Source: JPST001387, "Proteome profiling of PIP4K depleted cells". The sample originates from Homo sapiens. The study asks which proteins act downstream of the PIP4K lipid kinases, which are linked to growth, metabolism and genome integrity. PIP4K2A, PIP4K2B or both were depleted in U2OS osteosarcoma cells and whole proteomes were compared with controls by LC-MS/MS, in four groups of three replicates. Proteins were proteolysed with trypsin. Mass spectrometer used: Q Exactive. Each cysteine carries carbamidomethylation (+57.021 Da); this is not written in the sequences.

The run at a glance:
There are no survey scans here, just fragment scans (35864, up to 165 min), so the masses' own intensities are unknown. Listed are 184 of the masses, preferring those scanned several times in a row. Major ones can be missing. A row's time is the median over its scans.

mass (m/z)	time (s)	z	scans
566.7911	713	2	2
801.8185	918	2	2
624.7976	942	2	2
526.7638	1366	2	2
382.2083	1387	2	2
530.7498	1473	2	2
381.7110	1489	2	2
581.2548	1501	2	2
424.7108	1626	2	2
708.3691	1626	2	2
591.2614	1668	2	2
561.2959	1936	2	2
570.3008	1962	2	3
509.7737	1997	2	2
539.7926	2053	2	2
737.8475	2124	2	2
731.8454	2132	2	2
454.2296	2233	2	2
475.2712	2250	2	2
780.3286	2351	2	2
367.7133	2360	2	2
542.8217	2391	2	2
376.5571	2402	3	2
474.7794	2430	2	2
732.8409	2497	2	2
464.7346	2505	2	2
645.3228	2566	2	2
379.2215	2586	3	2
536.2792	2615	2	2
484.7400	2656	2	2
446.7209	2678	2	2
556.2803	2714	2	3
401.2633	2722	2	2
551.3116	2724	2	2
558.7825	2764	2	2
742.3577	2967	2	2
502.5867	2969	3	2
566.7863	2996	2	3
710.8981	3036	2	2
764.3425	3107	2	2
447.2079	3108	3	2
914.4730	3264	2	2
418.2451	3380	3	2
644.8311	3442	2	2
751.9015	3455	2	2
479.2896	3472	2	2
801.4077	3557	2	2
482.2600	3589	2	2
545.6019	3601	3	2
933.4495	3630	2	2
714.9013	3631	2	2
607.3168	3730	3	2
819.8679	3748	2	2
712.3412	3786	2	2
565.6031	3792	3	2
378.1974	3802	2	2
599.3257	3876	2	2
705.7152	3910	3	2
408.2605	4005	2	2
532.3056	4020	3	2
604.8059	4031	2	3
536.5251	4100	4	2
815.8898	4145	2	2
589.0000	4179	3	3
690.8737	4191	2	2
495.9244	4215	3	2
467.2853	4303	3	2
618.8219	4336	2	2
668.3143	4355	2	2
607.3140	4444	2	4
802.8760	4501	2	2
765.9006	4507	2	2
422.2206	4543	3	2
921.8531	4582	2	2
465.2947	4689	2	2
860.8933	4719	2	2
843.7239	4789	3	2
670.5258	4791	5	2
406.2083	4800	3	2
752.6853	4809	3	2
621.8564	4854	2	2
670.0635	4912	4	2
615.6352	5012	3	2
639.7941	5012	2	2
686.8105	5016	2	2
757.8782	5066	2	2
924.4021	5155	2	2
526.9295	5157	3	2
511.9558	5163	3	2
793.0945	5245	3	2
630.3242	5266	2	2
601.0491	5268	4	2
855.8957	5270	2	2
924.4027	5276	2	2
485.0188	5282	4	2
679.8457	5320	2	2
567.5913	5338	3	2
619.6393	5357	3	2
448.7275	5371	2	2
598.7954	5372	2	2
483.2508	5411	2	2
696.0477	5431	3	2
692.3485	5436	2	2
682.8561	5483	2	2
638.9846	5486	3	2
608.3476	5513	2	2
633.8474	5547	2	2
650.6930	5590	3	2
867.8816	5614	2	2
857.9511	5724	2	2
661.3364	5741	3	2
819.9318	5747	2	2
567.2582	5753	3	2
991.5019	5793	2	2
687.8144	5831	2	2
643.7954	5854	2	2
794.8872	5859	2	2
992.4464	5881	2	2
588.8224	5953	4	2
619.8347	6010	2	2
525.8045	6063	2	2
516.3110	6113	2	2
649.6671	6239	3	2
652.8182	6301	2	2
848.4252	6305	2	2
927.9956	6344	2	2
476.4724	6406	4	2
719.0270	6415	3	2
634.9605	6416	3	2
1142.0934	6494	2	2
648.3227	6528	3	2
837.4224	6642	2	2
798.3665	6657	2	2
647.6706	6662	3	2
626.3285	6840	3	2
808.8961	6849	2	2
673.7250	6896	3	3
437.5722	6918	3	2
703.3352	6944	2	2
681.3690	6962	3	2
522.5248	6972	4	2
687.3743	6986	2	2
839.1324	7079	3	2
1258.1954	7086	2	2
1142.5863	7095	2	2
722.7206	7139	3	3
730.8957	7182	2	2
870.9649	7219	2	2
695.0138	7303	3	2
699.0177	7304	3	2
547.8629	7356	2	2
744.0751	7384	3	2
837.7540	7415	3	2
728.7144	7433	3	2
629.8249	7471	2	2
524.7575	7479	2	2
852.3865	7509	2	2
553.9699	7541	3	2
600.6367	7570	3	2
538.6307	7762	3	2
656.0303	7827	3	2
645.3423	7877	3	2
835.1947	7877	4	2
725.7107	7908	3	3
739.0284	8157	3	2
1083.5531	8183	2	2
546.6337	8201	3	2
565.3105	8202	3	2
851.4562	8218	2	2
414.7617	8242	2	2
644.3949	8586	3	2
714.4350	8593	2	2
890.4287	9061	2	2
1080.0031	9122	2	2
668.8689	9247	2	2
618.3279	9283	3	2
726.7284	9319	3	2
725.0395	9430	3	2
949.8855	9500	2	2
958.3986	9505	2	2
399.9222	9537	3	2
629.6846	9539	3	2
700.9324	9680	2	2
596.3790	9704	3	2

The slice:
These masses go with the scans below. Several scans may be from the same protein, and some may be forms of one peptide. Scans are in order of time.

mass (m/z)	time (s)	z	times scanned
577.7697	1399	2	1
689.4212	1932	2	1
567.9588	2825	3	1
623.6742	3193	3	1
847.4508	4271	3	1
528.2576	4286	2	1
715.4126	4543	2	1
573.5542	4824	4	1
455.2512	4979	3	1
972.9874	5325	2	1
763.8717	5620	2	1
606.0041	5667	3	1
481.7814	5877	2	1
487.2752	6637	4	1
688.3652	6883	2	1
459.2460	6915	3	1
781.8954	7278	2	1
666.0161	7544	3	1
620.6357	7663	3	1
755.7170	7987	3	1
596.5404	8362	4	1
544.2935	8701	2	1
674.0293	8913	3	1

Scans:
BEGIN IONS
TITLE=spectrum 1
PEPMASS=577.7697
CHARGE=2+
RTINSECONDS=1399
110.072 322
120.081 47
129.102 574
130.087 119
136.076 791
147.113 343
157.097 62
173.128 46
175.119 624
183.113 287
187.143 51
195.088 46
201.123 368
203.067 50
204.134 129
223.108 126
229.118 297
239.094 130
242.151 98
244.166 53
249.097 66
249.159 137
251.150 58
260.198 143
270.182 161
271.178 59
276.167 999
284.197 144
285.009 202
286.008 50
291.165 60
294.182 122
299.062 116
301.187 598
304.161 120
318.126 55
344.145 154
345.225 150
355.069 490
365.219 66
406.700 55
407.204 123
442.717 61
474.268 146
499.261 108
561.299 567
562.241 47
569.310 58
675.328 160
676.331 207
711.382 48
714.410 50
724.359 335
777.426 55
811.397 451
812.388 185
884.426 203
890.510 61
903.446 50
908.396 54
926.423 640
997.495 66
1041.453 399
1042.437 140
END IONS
Candidate peptides:
1. LDDSYSEAVR (confident, 99%)
Source protein: Kinectin (KTN1, Q86UP2)
Fragment assignments:
136.076  imm Y
926.423  y(8)
175.119  y(1)
561.299  y(5)
811.397  y(7)
1041.453  y(9)
201.123  a(2)
724.359  y(6)
229.118  b(2)
344.145  b(3)
345.225  y(3)
474.268  y(4)

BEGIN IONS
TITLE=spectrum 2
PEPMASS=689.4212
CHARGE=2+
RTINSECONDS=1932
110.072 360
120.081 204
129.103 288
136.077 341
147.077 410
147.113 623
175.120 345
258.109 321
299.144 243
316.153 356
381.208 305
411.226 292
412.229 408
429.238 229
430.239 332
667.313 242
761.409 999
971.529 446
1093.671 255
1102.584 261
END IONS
Candidate peptides: unidentified

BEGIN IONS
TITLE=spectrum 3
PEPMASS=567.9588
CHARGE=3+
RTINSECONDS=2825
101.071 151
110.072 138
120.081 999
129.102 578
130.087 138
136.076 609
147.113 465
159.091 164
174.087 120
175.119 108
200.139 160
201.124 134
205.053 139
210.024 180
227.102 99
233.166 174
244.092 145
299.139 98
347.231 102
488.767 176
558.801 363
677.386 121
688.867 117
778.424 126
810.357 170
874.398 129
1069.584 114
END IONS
Candidate peptides: unidentified

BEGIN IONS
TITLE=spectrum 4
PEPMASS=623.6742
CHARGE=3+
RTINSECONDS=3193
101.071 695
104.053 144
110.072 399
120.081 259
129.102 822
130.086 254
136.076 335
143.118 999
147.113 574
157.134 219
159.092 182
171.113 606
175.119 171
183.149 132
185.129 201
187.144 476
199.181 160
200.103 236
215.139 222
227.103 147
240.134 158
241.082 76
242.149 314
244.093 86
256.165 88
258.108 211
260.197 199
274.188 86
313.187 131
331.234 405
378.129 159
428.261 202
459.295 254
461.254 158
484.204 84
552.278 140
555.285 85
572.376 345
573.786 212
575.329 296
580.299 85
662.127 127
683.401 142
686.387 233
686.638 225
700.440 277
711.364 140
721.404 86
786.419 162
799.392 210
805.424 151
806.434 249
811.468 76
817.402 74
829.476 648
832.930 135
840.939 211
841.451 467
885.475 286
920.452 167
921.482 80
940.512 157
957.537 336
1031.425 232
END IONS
Candidate peptides:
1. VAQEKDQLQEQLQALK (confident, 99%)
Source protein: Nuclear mitotic apparatus protein 1 (NUMA1, Q14980)
Fragment assignments:
143.118  a(2)
129.102  y(1)-18
101.071  imm Q
829.476  y(7)
171.113  b(2)
147.113  y(1)
331.234  y(3)
572.376  y(5)
957.537  y(8)
242.149  internal QL
885.475  y(15)(2+)
700.440  y(6)
459.295  y(4)
130.086  y(1)-17
200.103  internal AQ
157.134  internal AL-28
258.108  internal QE
799.392  b(7)
185.129  internal AL
260.197  y(2)
940.512  y(8)-17
313.187  internal LQA
244.093  internal DQ
721.404  y(12)(2+)
811.468  y(7)-18

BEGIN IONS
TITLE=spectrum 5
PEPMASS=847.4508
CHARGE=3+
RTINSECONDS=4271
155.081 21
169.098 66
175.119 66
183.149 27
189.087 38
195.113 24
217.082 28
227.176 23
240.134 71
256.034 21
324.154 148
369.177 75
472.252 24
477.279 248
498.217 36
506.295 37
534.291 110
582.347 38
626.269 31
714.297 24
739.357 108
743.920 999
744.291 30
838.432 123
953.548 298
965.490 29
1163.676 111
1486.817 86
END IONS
Candidate peptides:
1. SEPAAEEGALVPPEPIPGTAQPVKR (fairly confident, 90%)
Source protein: Tether containing UBX domain for GLUT4 (ASPSCR1, Q9BZE9)
Fragment assignments:
743.920  y(14)(2+)
953.548  y(9)
477.279  y(9)(2+)
324.154  internal PPE
1163.676  y(11)
534.291  internal PPEPI
1486.817  y(14)
369.177  internal EPAA
240.134  internal PAA
169.098  internal PA
175.119  y(1)
189.087  a(2)
582.347  y(11)(2+)
498.217  internal PAAEE
217.082  b(2)
714.297  b(7)
195.113  internal PP
155.081  internal PG

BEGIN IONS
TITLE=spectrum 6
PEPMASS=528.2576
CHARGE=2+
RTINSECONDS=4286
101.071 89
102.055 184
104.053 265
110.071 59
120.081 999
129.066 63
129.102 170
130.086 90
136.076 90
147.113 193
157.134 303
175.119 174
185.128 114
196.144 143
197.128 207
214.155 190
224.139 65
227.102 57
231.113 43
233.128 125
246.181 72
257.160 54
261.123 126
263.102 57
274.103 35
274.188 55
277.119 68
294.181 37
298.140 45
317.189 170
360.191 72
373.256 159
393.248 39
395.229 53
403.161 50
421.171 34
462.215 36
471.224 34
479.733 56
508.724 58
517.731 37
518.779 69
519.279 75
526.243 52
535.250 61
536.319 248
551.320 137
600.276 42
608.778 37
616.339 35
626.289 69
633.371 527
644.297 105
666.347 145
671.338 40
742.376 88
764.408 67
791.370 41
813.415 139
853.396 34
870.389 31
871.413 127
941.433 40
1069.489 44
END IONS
Candidate peptides: no reliable match

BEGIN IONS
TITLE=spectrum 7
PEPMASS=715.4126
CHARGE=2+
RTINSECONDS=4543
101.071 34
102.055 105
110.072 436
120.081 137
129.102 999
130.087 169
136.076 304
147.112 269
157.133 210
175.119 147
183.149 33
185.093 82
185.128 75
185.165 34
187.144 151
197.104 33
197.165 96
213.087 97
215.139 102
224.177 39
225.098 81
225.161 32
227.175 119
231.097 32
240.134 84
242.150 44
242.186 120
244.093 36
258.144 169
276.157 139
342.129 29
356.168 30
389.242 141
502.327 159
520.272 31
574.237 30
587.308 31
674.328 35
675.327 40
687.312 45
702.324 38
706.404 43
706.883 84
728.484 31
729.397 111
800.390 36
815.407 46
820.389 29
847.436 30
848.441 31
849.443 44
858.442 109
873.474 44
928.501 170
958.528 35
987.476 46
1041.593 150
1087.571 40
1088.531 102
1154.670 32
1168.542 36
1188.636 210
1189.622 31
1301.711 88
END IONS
Candidate peptides:
1. KLTEDDLILLEK (confident, 99%)
Source protein: Phospholipase A-2-activating protein (PLAA, Q9Y263)
Fragment assignments:
129.102  y(1)-18
147.112  y(1)
1188.636  y(10)
928.501  b(8)
258.144  y(2)-18
130.087  y(1)-17
502.327  y(4)
1041.593  b(9)
389.242  y(3)
276.157  y(2)
242.186  b(2)
102.055  imm E
1301.711  y(11)
815.407  b(7)
706.404  precursor-18(2+)
1087.571  y(9)
224.177  b(2)-18
702.324  b(6)
958.528  y(8)
1154.670  b(10)
225.161  b(2)-17
728.484  y(6)
587.308  b(5)

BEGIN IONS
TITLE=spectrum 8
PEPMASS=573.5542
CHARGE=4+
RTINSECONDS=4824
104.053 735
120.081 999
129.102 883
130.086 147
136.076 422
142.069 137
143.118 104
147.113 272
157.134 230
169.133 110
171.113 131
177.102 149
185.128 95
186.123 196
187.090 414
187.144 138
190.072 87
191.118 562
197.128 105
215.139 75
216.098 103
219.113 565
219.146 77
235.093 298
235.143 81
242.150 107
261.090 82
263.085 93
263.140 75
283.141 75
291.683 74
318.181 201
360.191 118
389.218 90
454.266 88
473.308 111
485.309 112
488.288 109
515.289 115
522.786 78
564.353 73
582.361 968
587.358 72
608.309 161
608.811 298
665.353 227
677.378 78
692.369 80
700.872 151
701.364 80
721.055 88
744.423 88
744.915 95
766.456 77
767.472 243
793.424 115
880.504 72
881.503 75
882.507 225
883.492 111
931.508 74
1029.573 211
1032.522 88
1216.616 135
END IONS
Candidate peptides:
1. MMENGIKPVYVFDGKPPQLK (fairly confident, 90%)
Source protein: Flap endonuclease 1 (FEN1, P39748)
Fragment assignments:
120.081  imm F
582.361  y(5)
129.102  y(1)-18
104.053  imm M
136.076  imm Y
235.093  a(2)
147.113  y(1)
767.472  y(7)
882.507  y(8)
1029.573  y(9)
130.086  y(1)-17
360.191  internal PVY
515.289  y(9)(2+)
485.309  y(4)
488.288  internal KPVY
263.085  b(2)
744.423  y(13)(2+)
291.683  y(5)(2+)

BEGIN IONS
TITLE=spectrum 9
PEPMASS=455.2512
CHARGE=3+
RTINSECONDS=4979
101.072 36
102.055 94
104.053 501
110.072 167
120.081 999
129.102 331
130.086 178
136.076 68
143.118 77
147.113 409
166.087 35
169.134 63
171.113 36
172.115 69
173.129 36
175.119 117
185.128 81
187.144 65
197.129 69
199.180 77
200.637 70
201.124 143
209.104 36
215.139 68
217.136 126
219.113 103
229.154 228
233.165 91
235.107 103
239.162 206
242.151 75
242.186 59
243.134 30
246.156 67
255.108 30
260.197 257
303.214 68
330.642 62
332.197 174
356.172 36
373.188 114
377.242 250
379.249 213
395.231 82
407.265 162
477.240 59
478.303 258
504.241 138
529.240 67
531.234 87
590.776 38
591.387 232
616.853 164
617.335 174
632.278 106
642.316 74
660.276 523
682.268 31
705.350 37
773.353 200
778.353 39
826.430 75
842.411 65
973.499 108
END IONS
Candidate peptides:
1. MNREEILAFIK (confident, 99%)
Source protein: Geranylgeranyl transferase type-2 subunit beta (RABGGTB, P53611)
Fragment assignments:
120.081  imm F
660.276  b(5)
104.053  imm M
147.113  y(1)
129.102  y(1)-18
478.303  y(4)
260.197  y(2)
591.387  y(5)
773.353  b(6)
130.086  y(1)-17
332.197  internal LAF
616.853  y(10)(2+)
407.265  y(3)
632.278  a(5)
219.113  internal AF
102.055  imm E
531.234  b(4)
185.128  internal LA
215.139  internal EI-28
529.240  internal NREE
330.642  b(5)(2+)
242.186  y(2)-18
243.134  internal EI

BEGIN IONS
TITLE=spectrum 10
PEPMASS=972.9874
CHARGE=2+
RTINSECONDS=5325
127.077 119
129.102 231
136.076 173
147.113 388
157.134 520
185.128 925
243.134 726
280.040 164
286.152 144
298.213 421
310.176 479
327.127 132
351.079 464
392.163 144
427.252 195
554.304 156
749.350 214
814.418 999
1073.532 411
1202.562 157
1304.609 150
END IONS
Candidate peptides:
1. AIIESQTETGTPYMLYK (confident, 99%)
Source protein: Ribonucleoside-diphosphate reductase large subunit (RRM1, P23921)
Fragment assignments:
814.418  y(6)
185.128  b(2)
243.134  internal IE
157.134  a(2)
310.176  y(2)
298.213  b(3)
1073.532  y(9)
147.113  y(1)
129.102  y(1)-18
427.252  b(4)
136.076  imm Y
554.304  y(4)
392.163  internal PYM

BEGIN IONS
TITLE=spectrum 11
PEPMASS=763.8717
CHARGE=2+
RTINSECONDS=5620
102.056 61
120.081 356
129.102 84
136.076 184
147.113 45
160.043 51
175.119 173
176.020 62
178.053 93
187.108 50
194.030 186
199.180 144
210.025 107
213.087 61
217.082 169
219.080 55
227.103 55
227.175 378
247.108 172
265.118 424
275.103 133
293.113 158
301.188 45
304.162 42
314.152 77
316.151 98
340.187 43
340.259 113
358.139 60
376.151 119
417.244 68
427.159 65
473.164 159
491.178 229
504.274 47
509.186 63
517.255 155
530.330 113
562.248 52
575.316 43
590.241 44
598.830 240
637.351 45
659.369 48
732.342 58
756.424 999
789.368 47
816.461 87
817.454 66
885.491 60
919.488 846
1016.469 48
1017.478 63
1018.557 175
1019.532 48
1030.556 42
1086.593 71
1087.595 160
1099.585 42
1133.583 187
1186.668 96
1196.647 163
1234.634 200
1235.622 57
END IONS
Candidate peptides:
1. EYTDVYPEIIER (confident, 99%)
Source protein: Melanoma-associated antigen D2 (MAGED2, Q9UNF1) (or a close relative)
Fragment assignments:
756.424  y(6)
919.488  y(7)
265.118  a(2)
227.175  internal II
491.178  b(4)-18
1234.634  y(10)
1133.583  y(9)
136.076  imm Y
1018.557  y(8)
175.119  y(1)
217.082  internal TD
293.113  b(2)
199.180  internal II-28
275.103  b(2)-18
376.151  b(3)-18
530.330  y(4)
316.151  internal TDV
417.244  y(3)
509.186  b(4)
102.056  a(1)
227.103  internal PE
659.369  y(5)
590.241  b(5)-18
340.187  internal PEI
304.162  y(2)

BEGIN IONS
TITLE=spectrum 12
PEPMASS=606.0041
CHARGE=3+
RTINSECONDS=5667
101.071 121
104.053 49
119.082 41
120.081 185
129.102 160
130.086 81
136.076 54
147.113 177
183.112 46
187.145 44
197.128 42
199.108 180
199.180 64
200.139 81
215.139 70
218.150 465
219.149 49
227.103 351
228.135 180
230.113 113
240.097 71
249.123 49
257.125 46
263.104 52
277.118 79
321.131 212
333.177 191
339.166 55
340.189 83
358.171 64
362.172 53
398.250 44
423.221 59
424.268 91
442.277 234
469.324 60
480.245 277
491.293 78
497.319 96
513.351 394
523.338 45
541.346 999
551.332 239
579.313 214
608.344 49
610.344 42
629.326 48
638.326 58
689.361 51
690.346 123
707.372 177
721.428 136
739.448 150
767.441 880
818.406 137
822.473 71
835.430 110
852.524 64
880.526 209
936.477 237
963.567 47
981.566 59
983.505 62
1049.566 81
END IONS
Candidate peptides:
1. RALTVPELTQQVFDAK (confident, 99%)
Source protein: Tubulin beta chain (TUBB, P07437)
Fragment assignments:
541.346  b(5)
767.441  b(7)
218.150  y(2)
513.351  a(5)
227.103  internal PE
480.245  y(4)
936.477  y(8)
442.277  b(4)
579.313  y(5)
880.526  b(8)
333.177  y(3)
120.081  imm F
199.108  internal PE-28
228.135  internal QV
707.372  y(6)
147.113  y(1)
129.102  y(1)-18
739.448  a(7)
818.406  y(7)-17
690.346  y(6)-17
101.071  imm Q
230.113  internal TQ
835.430  y(7)
424.268  b(4)-18
340.189  internal PEL
200.139  y(2)-18
1049.566  y(9)
130.086  y(1)-17
491.293  b(9)(2+)
215.139  internal LT
358.171  internal TQQ
981.566  b(9)
638.326  y(11)(2+)
362.172  internal VFD
263.104  internal FD
689.361  y(6)-18
629.326  y(11)-18(2+)
963.567  b(9)-18
257.125  internal QQ
523.338  b(5)-18
187.145  internal LT-28
197.128  internal VP
610.344  b(11)-18(2+)

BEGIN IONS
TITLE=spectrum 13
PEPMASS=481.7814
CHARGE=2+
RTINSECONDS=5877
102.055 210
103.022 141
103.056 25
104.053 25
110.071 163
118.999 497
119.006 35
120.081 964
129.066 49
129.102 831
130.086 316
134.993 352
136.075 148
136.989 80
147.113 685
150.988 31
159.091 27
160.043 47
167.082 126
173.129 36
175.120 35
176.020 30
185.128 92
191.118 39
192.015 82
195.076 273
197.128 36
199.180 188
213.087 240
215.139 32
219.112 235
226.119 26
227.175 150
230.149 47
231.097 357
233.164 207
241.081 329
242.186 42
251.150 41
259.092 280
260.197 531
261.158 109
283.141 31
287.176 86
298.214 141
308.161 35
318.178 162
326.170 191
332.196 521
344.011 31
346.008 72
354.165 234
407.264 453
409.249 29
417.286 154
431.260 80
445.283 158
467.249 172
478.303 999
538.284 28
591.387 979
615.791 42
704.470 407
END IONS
Relative to scan 9, the neutral mass is about 401.18 Da lighter. Recurring here: scan 9's y(1), y(2), y(3), y(4) and y(5). Shifted by that mass: scan 9's b(5) to 259.092 (b(2) here).
Candidate peptides:
1. EEILAFIK (confident, 99%)
Source protein: Geranylgeranyl transferase type-2 subunit beta (RABGGTB, P53611)
Fragment assignments:
478.303  y(4)
591.387  y(5)
120.081  imm F
129.102  y(1)-18
147.113  y(1)
260.197  y(2)
332.196  internal LAF
407.264  y(3)
704.470  y(6)
231.097  a(2)
241.081  b(2)-18
130.086  y(1)-17
259.092  b(2)
219.112  internal AF
354.165  b(3)-18
102.055  a(1)
233.164  internal FI-28
199.180  internal IL-28
467.249  b(4)-18
445.283  internal ILAF
227.175  internal IL
298.214  internal ILA
261.158  internal FI
185.128  internal LA
242.186  y(2)-18
191.118  internal AF-28
538.284  b(5)-18

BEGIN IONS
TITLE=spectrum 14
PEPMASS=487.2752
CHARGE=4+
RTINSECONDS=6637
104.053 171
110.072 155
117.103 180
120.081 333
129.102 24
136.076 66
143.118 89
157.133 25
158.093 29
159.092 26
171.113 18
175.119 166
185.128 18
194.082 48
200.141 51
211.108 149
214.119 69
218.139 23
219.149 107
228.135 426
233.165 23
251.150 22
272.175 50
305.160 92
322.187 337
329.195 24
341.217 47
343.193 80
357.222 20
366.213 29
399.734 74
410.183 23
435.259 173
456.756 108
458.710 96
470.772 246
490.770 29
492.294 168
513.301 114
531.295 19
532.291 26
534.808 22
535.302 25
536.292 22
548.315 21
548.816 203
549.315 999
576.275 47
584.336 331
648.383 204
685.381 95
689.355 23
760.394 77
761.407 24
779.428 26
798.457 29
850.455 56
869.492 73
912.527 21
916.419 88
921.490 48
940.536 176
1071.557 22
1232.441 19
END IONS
Candidate peptides:
1. VQPTHVIHLAAMVGGLFR (confident, 99%)
Source protein: GDP-L-fucose synthase (GFUS, Q13630)
Fragment assignments:
549.315  y(5)
228.135  b(2)
322.187  y(2)
120.081  imm F
584.336  b(11)(2+)
648.383  y(6)
548.816  b(10)(2+)
104.053  imm M
492.294  y(4)
175.119  y(1)
110.072  imm H
211.108  b(2)-17
513.301  b(9)(2+)
456.756  b(8)(2+)
685.381  internal PTHVIH
305.160  y(2)-17
143.118  internal GL-28
214.119  internal VGG
850.455  y(8)
200.141  a(2)
921.490  y(9)
366.213  b(10)(3+)
158.093  y(1)-17
532.291  y(5)-17
779.428  y(7)
157.133  internal LA-28
218.139  y(3)(2+)
251.150  internal IH
548.315  internal PTHVI
171.113  internal GL
185.128  internal LA

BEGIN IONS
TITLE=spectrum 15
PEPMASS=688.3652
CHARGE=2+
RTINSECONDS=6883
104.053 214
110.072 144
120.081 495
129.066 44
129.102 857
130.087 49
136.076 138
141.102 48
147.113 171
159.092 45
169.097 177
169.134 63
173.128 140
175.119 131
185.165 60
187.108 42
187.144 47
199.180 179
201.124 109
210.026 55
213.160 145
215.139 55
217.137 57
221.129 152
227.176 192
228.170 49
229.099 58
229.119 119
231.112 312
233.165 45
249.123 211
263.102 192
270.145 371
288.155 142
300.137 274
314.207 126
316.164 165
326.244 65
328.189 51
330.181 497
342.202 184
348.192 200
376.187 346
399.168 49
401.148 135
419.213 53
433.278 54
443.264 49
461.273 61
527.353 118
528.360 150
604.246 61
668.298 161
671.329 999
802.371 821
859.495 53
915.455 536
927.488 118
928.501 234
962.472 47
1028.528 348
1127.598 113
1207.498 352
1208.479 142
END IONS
Candidate peptides:
1. FTVLLMPNGPMR (confident, 99%)
Source protein: Proliferation-associated protein 2G4 (PA2G4, Q9UQ80)
Fragment assignments:
671.329  y(6)
802.371  y(7)
915.455  y(8)
330.181  b(3)-18
120.081  imm F
1028.528  y(9)
231.112  b(2)-18
104.053  imm M
249.123  b(2)
348.192  b(3)
227.176  internal LL
199.180  internal LL-28
221.129  a(2)
213.160  internal VL
173.128  internal TV-28
175.119  y(1)
314.207  internal TVL
1127.598  y(10)
201.124  internal TV
326.244  internal VLL
461.273  b(4)
185.165  internal VL-28
229.099  internal MP
433.278  a(4)
443.264  b(4)-18

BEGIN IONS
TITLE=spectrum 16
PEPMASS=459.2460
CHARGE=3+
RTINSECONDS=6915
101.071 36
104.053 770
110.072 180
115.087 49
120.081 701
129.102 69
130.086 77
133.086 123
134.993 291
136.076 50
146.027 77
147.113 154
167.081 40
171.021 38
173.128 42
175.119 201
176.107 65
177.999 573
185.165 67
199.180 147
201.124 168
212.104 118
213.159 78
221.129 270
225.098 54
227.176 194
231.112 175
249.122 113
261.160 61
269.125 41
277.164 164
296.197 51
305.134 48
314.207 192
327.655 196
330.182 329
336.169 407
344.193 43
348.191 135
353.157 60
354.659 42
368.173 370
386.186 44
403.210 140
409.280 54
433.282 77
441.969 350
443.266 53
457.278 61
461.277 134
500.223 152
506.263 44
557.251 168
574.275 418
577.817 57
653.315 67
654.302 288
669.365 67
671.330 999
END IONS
The same neutral mass as scan 15, in a different charge state. Recurring here: that scan's b(2), b(3), b(4), y(1) and y(6).
Candidate peptides:
1. FTVLLMPNGPMR (confident, 99%)
Source protein: Proliferation-associated protein 2G4 (PA2G4, Q9UQ80)
Fragment assignments:
671.330  y(6)
104.053  imm M
120.081  imm F
574.275  y(5)
336.169  y(6)(2+)
330.182  b(3)-18
654.302  y(6)-17
221.129  a(2)
175.119  y(1)
327.655  y(6)-17(2+)
227.176  internal LL
314.207  internal TVL
231.112  b(2)-18
557.251  y(5)-17
201.124  internal TV
199.180  internal LL-28
403.210  y(3)
348.191  b(3)
461.277  b(4)
212.104  internal PN
249.122  b(2)
213.159  internal VL
433.282  a(4)
185.165  internal VL-28
443.266  b(4)-18
296.197  internal TVL-18
506.263  y(9)-17(2+)
386.186  y(3)-17
173.128  internal TV-28
269.125  internal PNG

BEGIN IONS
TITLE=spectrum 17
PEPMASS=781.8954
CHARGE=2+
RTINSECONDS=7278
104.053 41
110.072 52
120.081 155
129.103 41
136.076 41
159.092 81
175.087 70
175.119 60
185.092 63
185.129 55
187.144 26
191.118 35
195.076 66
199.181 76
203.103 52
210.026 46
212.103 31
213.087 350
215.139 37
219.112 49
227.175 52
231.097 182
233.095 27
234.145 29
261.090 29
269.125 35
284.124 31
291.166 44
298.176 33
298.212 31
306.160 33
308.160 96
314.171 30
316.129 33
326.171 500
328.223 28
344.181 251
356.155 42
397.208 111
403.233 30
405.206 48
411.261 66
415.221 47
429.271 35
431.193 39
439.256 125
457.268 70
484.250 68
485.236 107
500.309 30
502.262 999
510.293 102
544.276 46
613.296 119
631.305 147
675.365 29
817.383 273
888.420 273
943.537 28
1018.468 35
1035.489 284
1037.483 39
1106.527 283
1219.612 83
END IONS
Candidate peptides:
1. ETIIAFAWEPNGSK (confident, 99%)
Source protein: Eukaryotic translation initiation factor 3 subunit B (EIF3B, P55884)
Fragment assignments:
502.262  y(5)
326.171  b(3)-18
213.087  b(2)-18
1035.489  y(9)
1106.527  y(10)
817.383  y(7)
888.420  y(8)
344.181  b(3)
231.097  b(2)
120.081  imm F
631.305  y(6)
439.256  b(4)-18
613.296  y(6)-18
485.236  y(5)-17
510.293  b(5)-18
1219.612  y(11)
159.092  imm W
199.181  internal II-28
457.268  b(4)
484.250  y(5)-18
185.129  internal IA
203.103  a(2)
227.175  internal II
219.112  internal AF
405.206  y(4)
291.166  y(3)
356.155  internal PNGS
129.103  y(1)-18
215.139  internal TI
191.118  internal AF-28
1018.468  y(9)-17
429.271  a(4)
269.125  internal PNG
316.129  internal WE
212.103  internal PN
298.212  internal IIA
403.233  internal IAFA
234.145  y(2)
675.365  b(6)
328.223  internal TII
187.144  internal TI-28

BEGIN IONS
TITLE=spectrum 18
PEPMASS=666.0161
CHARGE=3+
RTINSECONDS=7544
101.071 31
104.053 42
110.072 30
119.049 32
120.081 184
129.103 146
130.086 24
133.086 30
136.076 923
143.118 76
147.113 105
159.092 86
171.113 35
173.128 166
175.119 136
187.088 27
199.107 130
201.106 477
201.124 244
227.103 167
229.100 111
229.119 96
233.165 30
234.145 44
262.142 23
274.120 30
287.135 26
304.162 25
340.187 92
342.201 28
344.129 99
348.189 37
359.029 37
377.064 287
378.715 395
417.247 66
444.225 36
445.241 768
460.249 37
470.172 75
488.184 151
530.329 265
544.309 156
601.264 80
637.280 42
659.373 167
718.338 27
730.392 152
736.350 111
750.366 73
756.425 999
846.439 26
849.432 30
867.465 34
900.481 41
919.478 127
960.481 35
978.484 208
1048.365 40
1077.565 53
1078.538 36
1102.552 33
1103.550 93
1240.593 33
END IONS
Against scan 11, this peptide measures about 469.30 Da heavier. The peaks in common include that scan's y(1), y(2), y(3), y(4), y(5), y(6) and y(7). Shifted by that mass: that scan's b(4) to 978.484 (b(8) here).
Candidate peptides:
1. DIIKEYTDVYPEIIER (confident, 99%)
Source protein: Melanoma-associated antigen D2 (MAGED2, Q9UNF1)
Fragment assignments:
756.425  y(6)
136.076  imm Y
378.715  y(6)(2+)
530.329  y(4)
201.124  a(2)
978.484  b(8)
227.103  internal PE
659.373  y(5)
175.119  y(1)
199.107  internal PE-28
919.478  y(7)
229.119  b(2)
340.187  internal PEI
417.247  y(3)
460.249  y(7)(2+)
960.481  b(8)-18
1240.593  b(10)
342.201  b(3)
287.135  y(2)-17
304.162  y(2)

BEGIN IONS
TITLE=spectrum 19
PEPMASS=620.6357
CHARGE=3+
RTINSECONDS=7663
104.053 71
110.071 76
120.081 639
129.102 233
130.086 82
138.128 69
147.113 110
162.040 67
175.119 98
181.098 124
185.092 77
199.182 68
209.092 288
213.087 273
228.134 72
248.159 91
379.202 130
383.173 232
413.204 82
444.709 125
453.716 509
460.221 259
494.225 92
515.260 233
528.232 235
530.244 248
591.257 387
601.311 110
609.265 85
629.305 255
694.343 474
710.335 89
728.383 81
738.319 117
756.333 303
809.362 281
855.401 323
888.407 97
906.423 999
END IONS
Candidate peptides:
1. EPPPGMFVVPDTVDMTK (confident, 99%)
Source protein: Ubiquitin-conjugating enzyme E2 Z (UBE2Z, Q9H832)
Fragment assignments:
906.423  y(8)
120.081  imm F
453.716  y(8)(2+)
694.343  y(6)
591.257  b(6)-18
855.401  b(8)
756.333  b(7)
209.092  b(2)-18
809.362  y(7)
213.087  internal PD
460.221  b(5)-18
629.305  internal PPGMFV
530.244  internal PPGMF
129.102  y(1)-18
383.173  internal PPGM
379.202  y(3)
444.709  y(8)-18(2+)
181.098  y(3)-18(2+)
738.319  b(7)-18
147.113  y(1)
888.407  y(8)-18
494.225  y(4)
248.159  y(2)
609.265  b(6)
130.086  y(1)-17
413.204  internal VPDT
185.092  internal PD-28
104.053  imm M

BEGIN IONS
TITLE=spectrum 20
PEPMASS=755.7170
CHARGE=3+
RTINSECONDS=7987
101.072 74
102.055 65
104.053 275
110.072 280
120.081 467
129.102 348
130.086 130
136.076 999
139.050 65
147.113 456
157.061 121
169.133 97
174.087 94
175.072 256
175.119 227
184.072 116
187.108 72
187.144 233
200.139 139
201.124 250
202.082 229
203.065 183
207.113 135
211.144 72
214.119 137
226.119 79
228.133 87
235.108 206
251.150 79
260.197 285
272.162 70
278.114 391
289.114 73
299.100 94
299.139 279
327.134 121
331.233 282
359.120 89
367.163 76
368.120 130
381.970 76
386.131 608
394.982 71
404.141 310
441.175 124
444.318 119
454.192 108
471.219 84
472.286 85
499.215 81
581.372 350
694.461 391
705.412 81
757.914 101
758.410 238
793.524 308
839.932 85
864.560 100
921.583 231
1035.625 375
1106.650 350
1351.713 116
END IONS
Candidate peptides:
1. DSNSLAYYNMANGAVIHLALK (confident, 99%)
Source protein: Splicing factor 3A subunit 1 (SF3A1, Q15459)
Fragment assignments:
136.076  imm Y
386.131  b(4)-18
147.113  y(1)
694.461  y(6)
278.114  internal YN
1035.625  y(10)
581.372  y(5)
1106.650  y(11)
129.102  y(1)-18
404.141  b(4)
793.524  y(7)
260.197  y(2)
331.233  y(3)
110.072  imm H
299.139  internal YY-28
104.053  imm M
175.072  a(2)
201.124  internal SL
921.583  y(9)
202.082  internal SN
235.108  internal AY
203.065  b(2)
207.113  internal AY-28
130.086  y(1)-17
441.175  internal YYN
327.134  internal YY
444.318  y(4)
184.072  internal SN-18
757.914  y(14)(2+)
864.560  y(8)
174.087  internal SN-28
299.100  b(3)-18
228.133  internal GAV
499.215  b(5)-18
251.150  internal IH
289.114  a(3)
272.162  internal SLA

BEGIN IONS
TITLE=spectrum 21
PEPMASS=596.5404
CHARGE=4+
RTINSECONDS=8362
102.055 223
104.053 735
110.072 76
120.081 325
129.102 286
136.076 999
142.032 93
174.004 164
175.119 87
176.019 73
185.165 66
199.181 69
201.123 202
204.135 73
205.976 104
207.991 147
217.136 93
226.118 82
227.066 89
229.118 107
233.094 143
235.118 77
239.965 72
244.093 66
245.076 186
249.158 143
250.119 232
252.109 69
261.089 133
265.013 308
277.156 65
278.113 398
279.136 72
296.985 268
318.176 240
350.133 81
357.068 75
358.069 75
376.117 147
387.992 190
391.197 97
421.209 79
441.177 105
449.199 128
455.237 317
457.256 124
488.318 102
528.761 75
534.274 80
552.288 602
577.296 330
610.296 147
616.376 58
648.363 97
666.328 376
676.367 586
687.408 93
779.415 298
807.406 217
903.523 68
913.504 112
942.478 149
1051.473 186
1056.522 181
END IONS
Candidate peptides:
1. KVFSDVMEDLYNYINPHNGK (confident, 99%)
Source protein: Ribonucleoside-diphosphate reductase large subunit (RRM1, P23921)
Fragment assignments:
136.076  imm Y
104.053  imm M
552.288  y(5)
676.367  b(6)
278.113  internal YN
666.328  y(6)
577.296  b(5)
120.081  imm F
455.237  y(4)
779.415  y(7)
129.102  y(1)-18
318.176  y(3)
250.119  internal YN-28
102.055  imm E
807.406  b(7)
201.123  internal DL-28
1051.473  b(9)
245.076  internal ED
1056.522  y(9)
942.478  y(8)
376.117  internal MED
610.296  y(10)(2+)
249.158  internal LY-28
233.094  internal ME-28
261.089  internal ME
449.199  internal VFSD
229.118  internal DL
441.177  internal YNY
391.197  internal LYN
227.066  internal ED-18
350.133  internal FSD
235.118  internal PH
110.072  imm H
528.761  y(9)(2+)
204.135  y(2)
252.109  internal HN
277.156  internal LY

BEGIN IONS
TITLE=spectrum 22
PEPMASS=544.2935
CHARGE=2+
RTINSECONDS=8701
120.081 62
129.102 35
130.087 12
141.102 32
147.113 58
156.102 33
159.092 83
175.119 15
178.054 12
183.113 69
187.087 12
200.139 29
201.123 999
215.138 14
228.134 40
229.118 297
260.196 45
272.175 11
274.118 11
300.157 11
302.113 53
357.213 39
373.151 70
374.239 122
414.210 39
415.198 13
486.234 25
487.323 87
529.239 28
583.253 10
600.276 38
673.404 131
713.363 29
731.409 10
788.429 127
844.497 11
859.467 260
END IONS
Candidate peptides:
1. DLADWLNIK (confident, 99%)
Source protein: Activating signal cointegrator 1 complex subunit 3 (ASCC3, Q8N3C0)
Fragment assignments:
201.123  a(2)
229.118  b(2)
859.467  y(7)
673.404  y(5)
788.429  y(6)
374.239  y(3)
487.323  y(4)
159.092  imm W
373.151  internal ADW
147.113  y(1)
302.113  internal DW
260.196  y(2)
228.134  internal LN
414.210  internal WLN
357.213  y(3)-17
129.102  y(1)-18
200.139  internal LN-28
529.239  internal DWLN
486.234  internal LADW
415.198  internal DWL
130.087  y(1)-17
300.157  b(3)
274.118  internal DW-28
583.253  b(5)-18

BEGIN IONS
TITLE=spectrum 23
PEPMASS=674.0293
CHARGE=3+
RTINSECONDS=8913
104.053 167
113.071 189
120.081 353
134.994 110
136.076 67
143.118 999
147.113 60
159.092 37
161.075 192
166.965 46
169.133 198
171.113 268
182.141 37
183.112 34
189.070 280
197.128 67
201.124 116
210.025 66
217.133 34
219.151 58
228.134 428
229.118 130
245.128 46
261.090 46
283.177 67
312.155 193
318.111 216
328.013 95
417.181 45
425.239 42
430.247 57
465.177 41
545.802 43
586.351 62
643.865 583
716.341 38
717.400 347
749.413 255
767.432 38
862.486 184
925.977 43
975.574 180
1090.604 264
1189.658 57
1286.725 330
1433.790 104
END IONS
Candidate peptides:
1. GLGMEVFPVDLIYRPWK (confident, 99%)
Source protein: CCR4-NOT transcription complex subunit 1 (CNOT1, A5YKK6)
Fragment assignments:
143.118  a(2)
643.865  y(10)(2+)
228.134  b(3)
120.081  imm F
717.400  y(11)(2+)
1286.725  y(10)
189.070  internal GM
171.113  b(2)
1090.604  y(8)
749.413  y(5)
318.111  internal GME
169.133  internal PV-28
312.155  internal PVD
161.075  internal GM-28
862.486  y(6)
975.574  y(7)
104.053  imm M
229.118  internal EV
201.124  internal EV-28
1433.790  y(11)
197.128  internal PV
136.076  imm Y
586.351  y(4)
147.113  y(1)
1189.658  y(9)
430.247  y(3)
261.090  internal ME
245.128  internal FP
417.181  internal GMEV
545.802  y(8)(2+)
425.239  internal PVDL
716.341  b(7)-18
159.092  imm W
217.133  internal FP-28

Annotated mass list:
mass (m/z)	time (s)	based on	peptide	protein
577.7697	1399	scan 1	LDDSYSEAVR	KTN1
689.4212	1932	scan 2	unassigned	-
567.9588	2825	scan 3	unassigned	-
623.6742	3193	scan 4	VAQEKDQLQEQLQALK	NUMA1
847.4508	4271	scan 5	SEPAAEEGALVPPEPIPGTAQPVKR	ASPSCR1
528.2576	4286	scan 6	unassigned	-
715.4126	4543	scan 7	KLTEDDLILLEK	PLAA
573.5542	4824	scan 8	MMENGIKPVYVFDGKPPQLK	FEN1
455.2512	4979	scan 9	MNREEILAFIK	RABGGTB
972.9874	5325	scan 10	AIIESQTETGTPYMLYK	RRM1
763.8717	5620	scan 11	EYTDVYPEIIER	MAGED2 (or a close relative)
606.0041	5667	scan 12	RALTVPELTQQVFDAK	TUBB
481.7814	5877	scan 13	EEILAFIK	RABGGTB
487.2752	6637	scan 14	VQPTHVIHLAAMVGGLFR	GFUS
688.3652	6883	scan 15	FTVLLMPNGPMR	PA2G4
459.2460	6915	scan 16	FTVLLMPNGPMR	PA2G4
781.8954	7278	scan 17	ETIIAFAWEPNGSK	EIF3B
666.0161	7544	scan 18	DIIKEYTDVYPEIIER	MAGED2
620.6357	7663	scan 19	EPPPGMFVVPDTVDMTK	UBE2Z
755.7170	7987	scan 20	DSNSLAYYNMANGAVIHLALK	SF3A1
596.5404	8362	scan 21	KVFSDVMEDLYNYINPHNGK	RRM1
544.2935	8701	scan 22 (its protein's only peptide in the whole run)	DLADWLNIK	ASCC3 (rests on one peptide)
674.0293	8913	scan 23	GLGMEVFPVDLIYRPWK	CNOT1

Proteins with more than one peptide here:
- Scans 9 and 13: 2 peptides of Geranylgeranyl transferase type-2 subunit beta (RABGGTB, P53611). These scans cover residues 66-76 of its 331 residues.
- Scans 10 and 21: 2 peptides of Ribonucleoside-diphosphate reductase large subunit (RRM1, P23921). These scans cover residues 92-111 and 392-408 of its 792 residues.
- Scans 11 and 18: 2 peptides of Melanoma-associated antigen D2 (MAGED2, Q9UNF1). These scans cover residues 308-323 of its 606 residues. 1 of the peptides could also come from a close relative.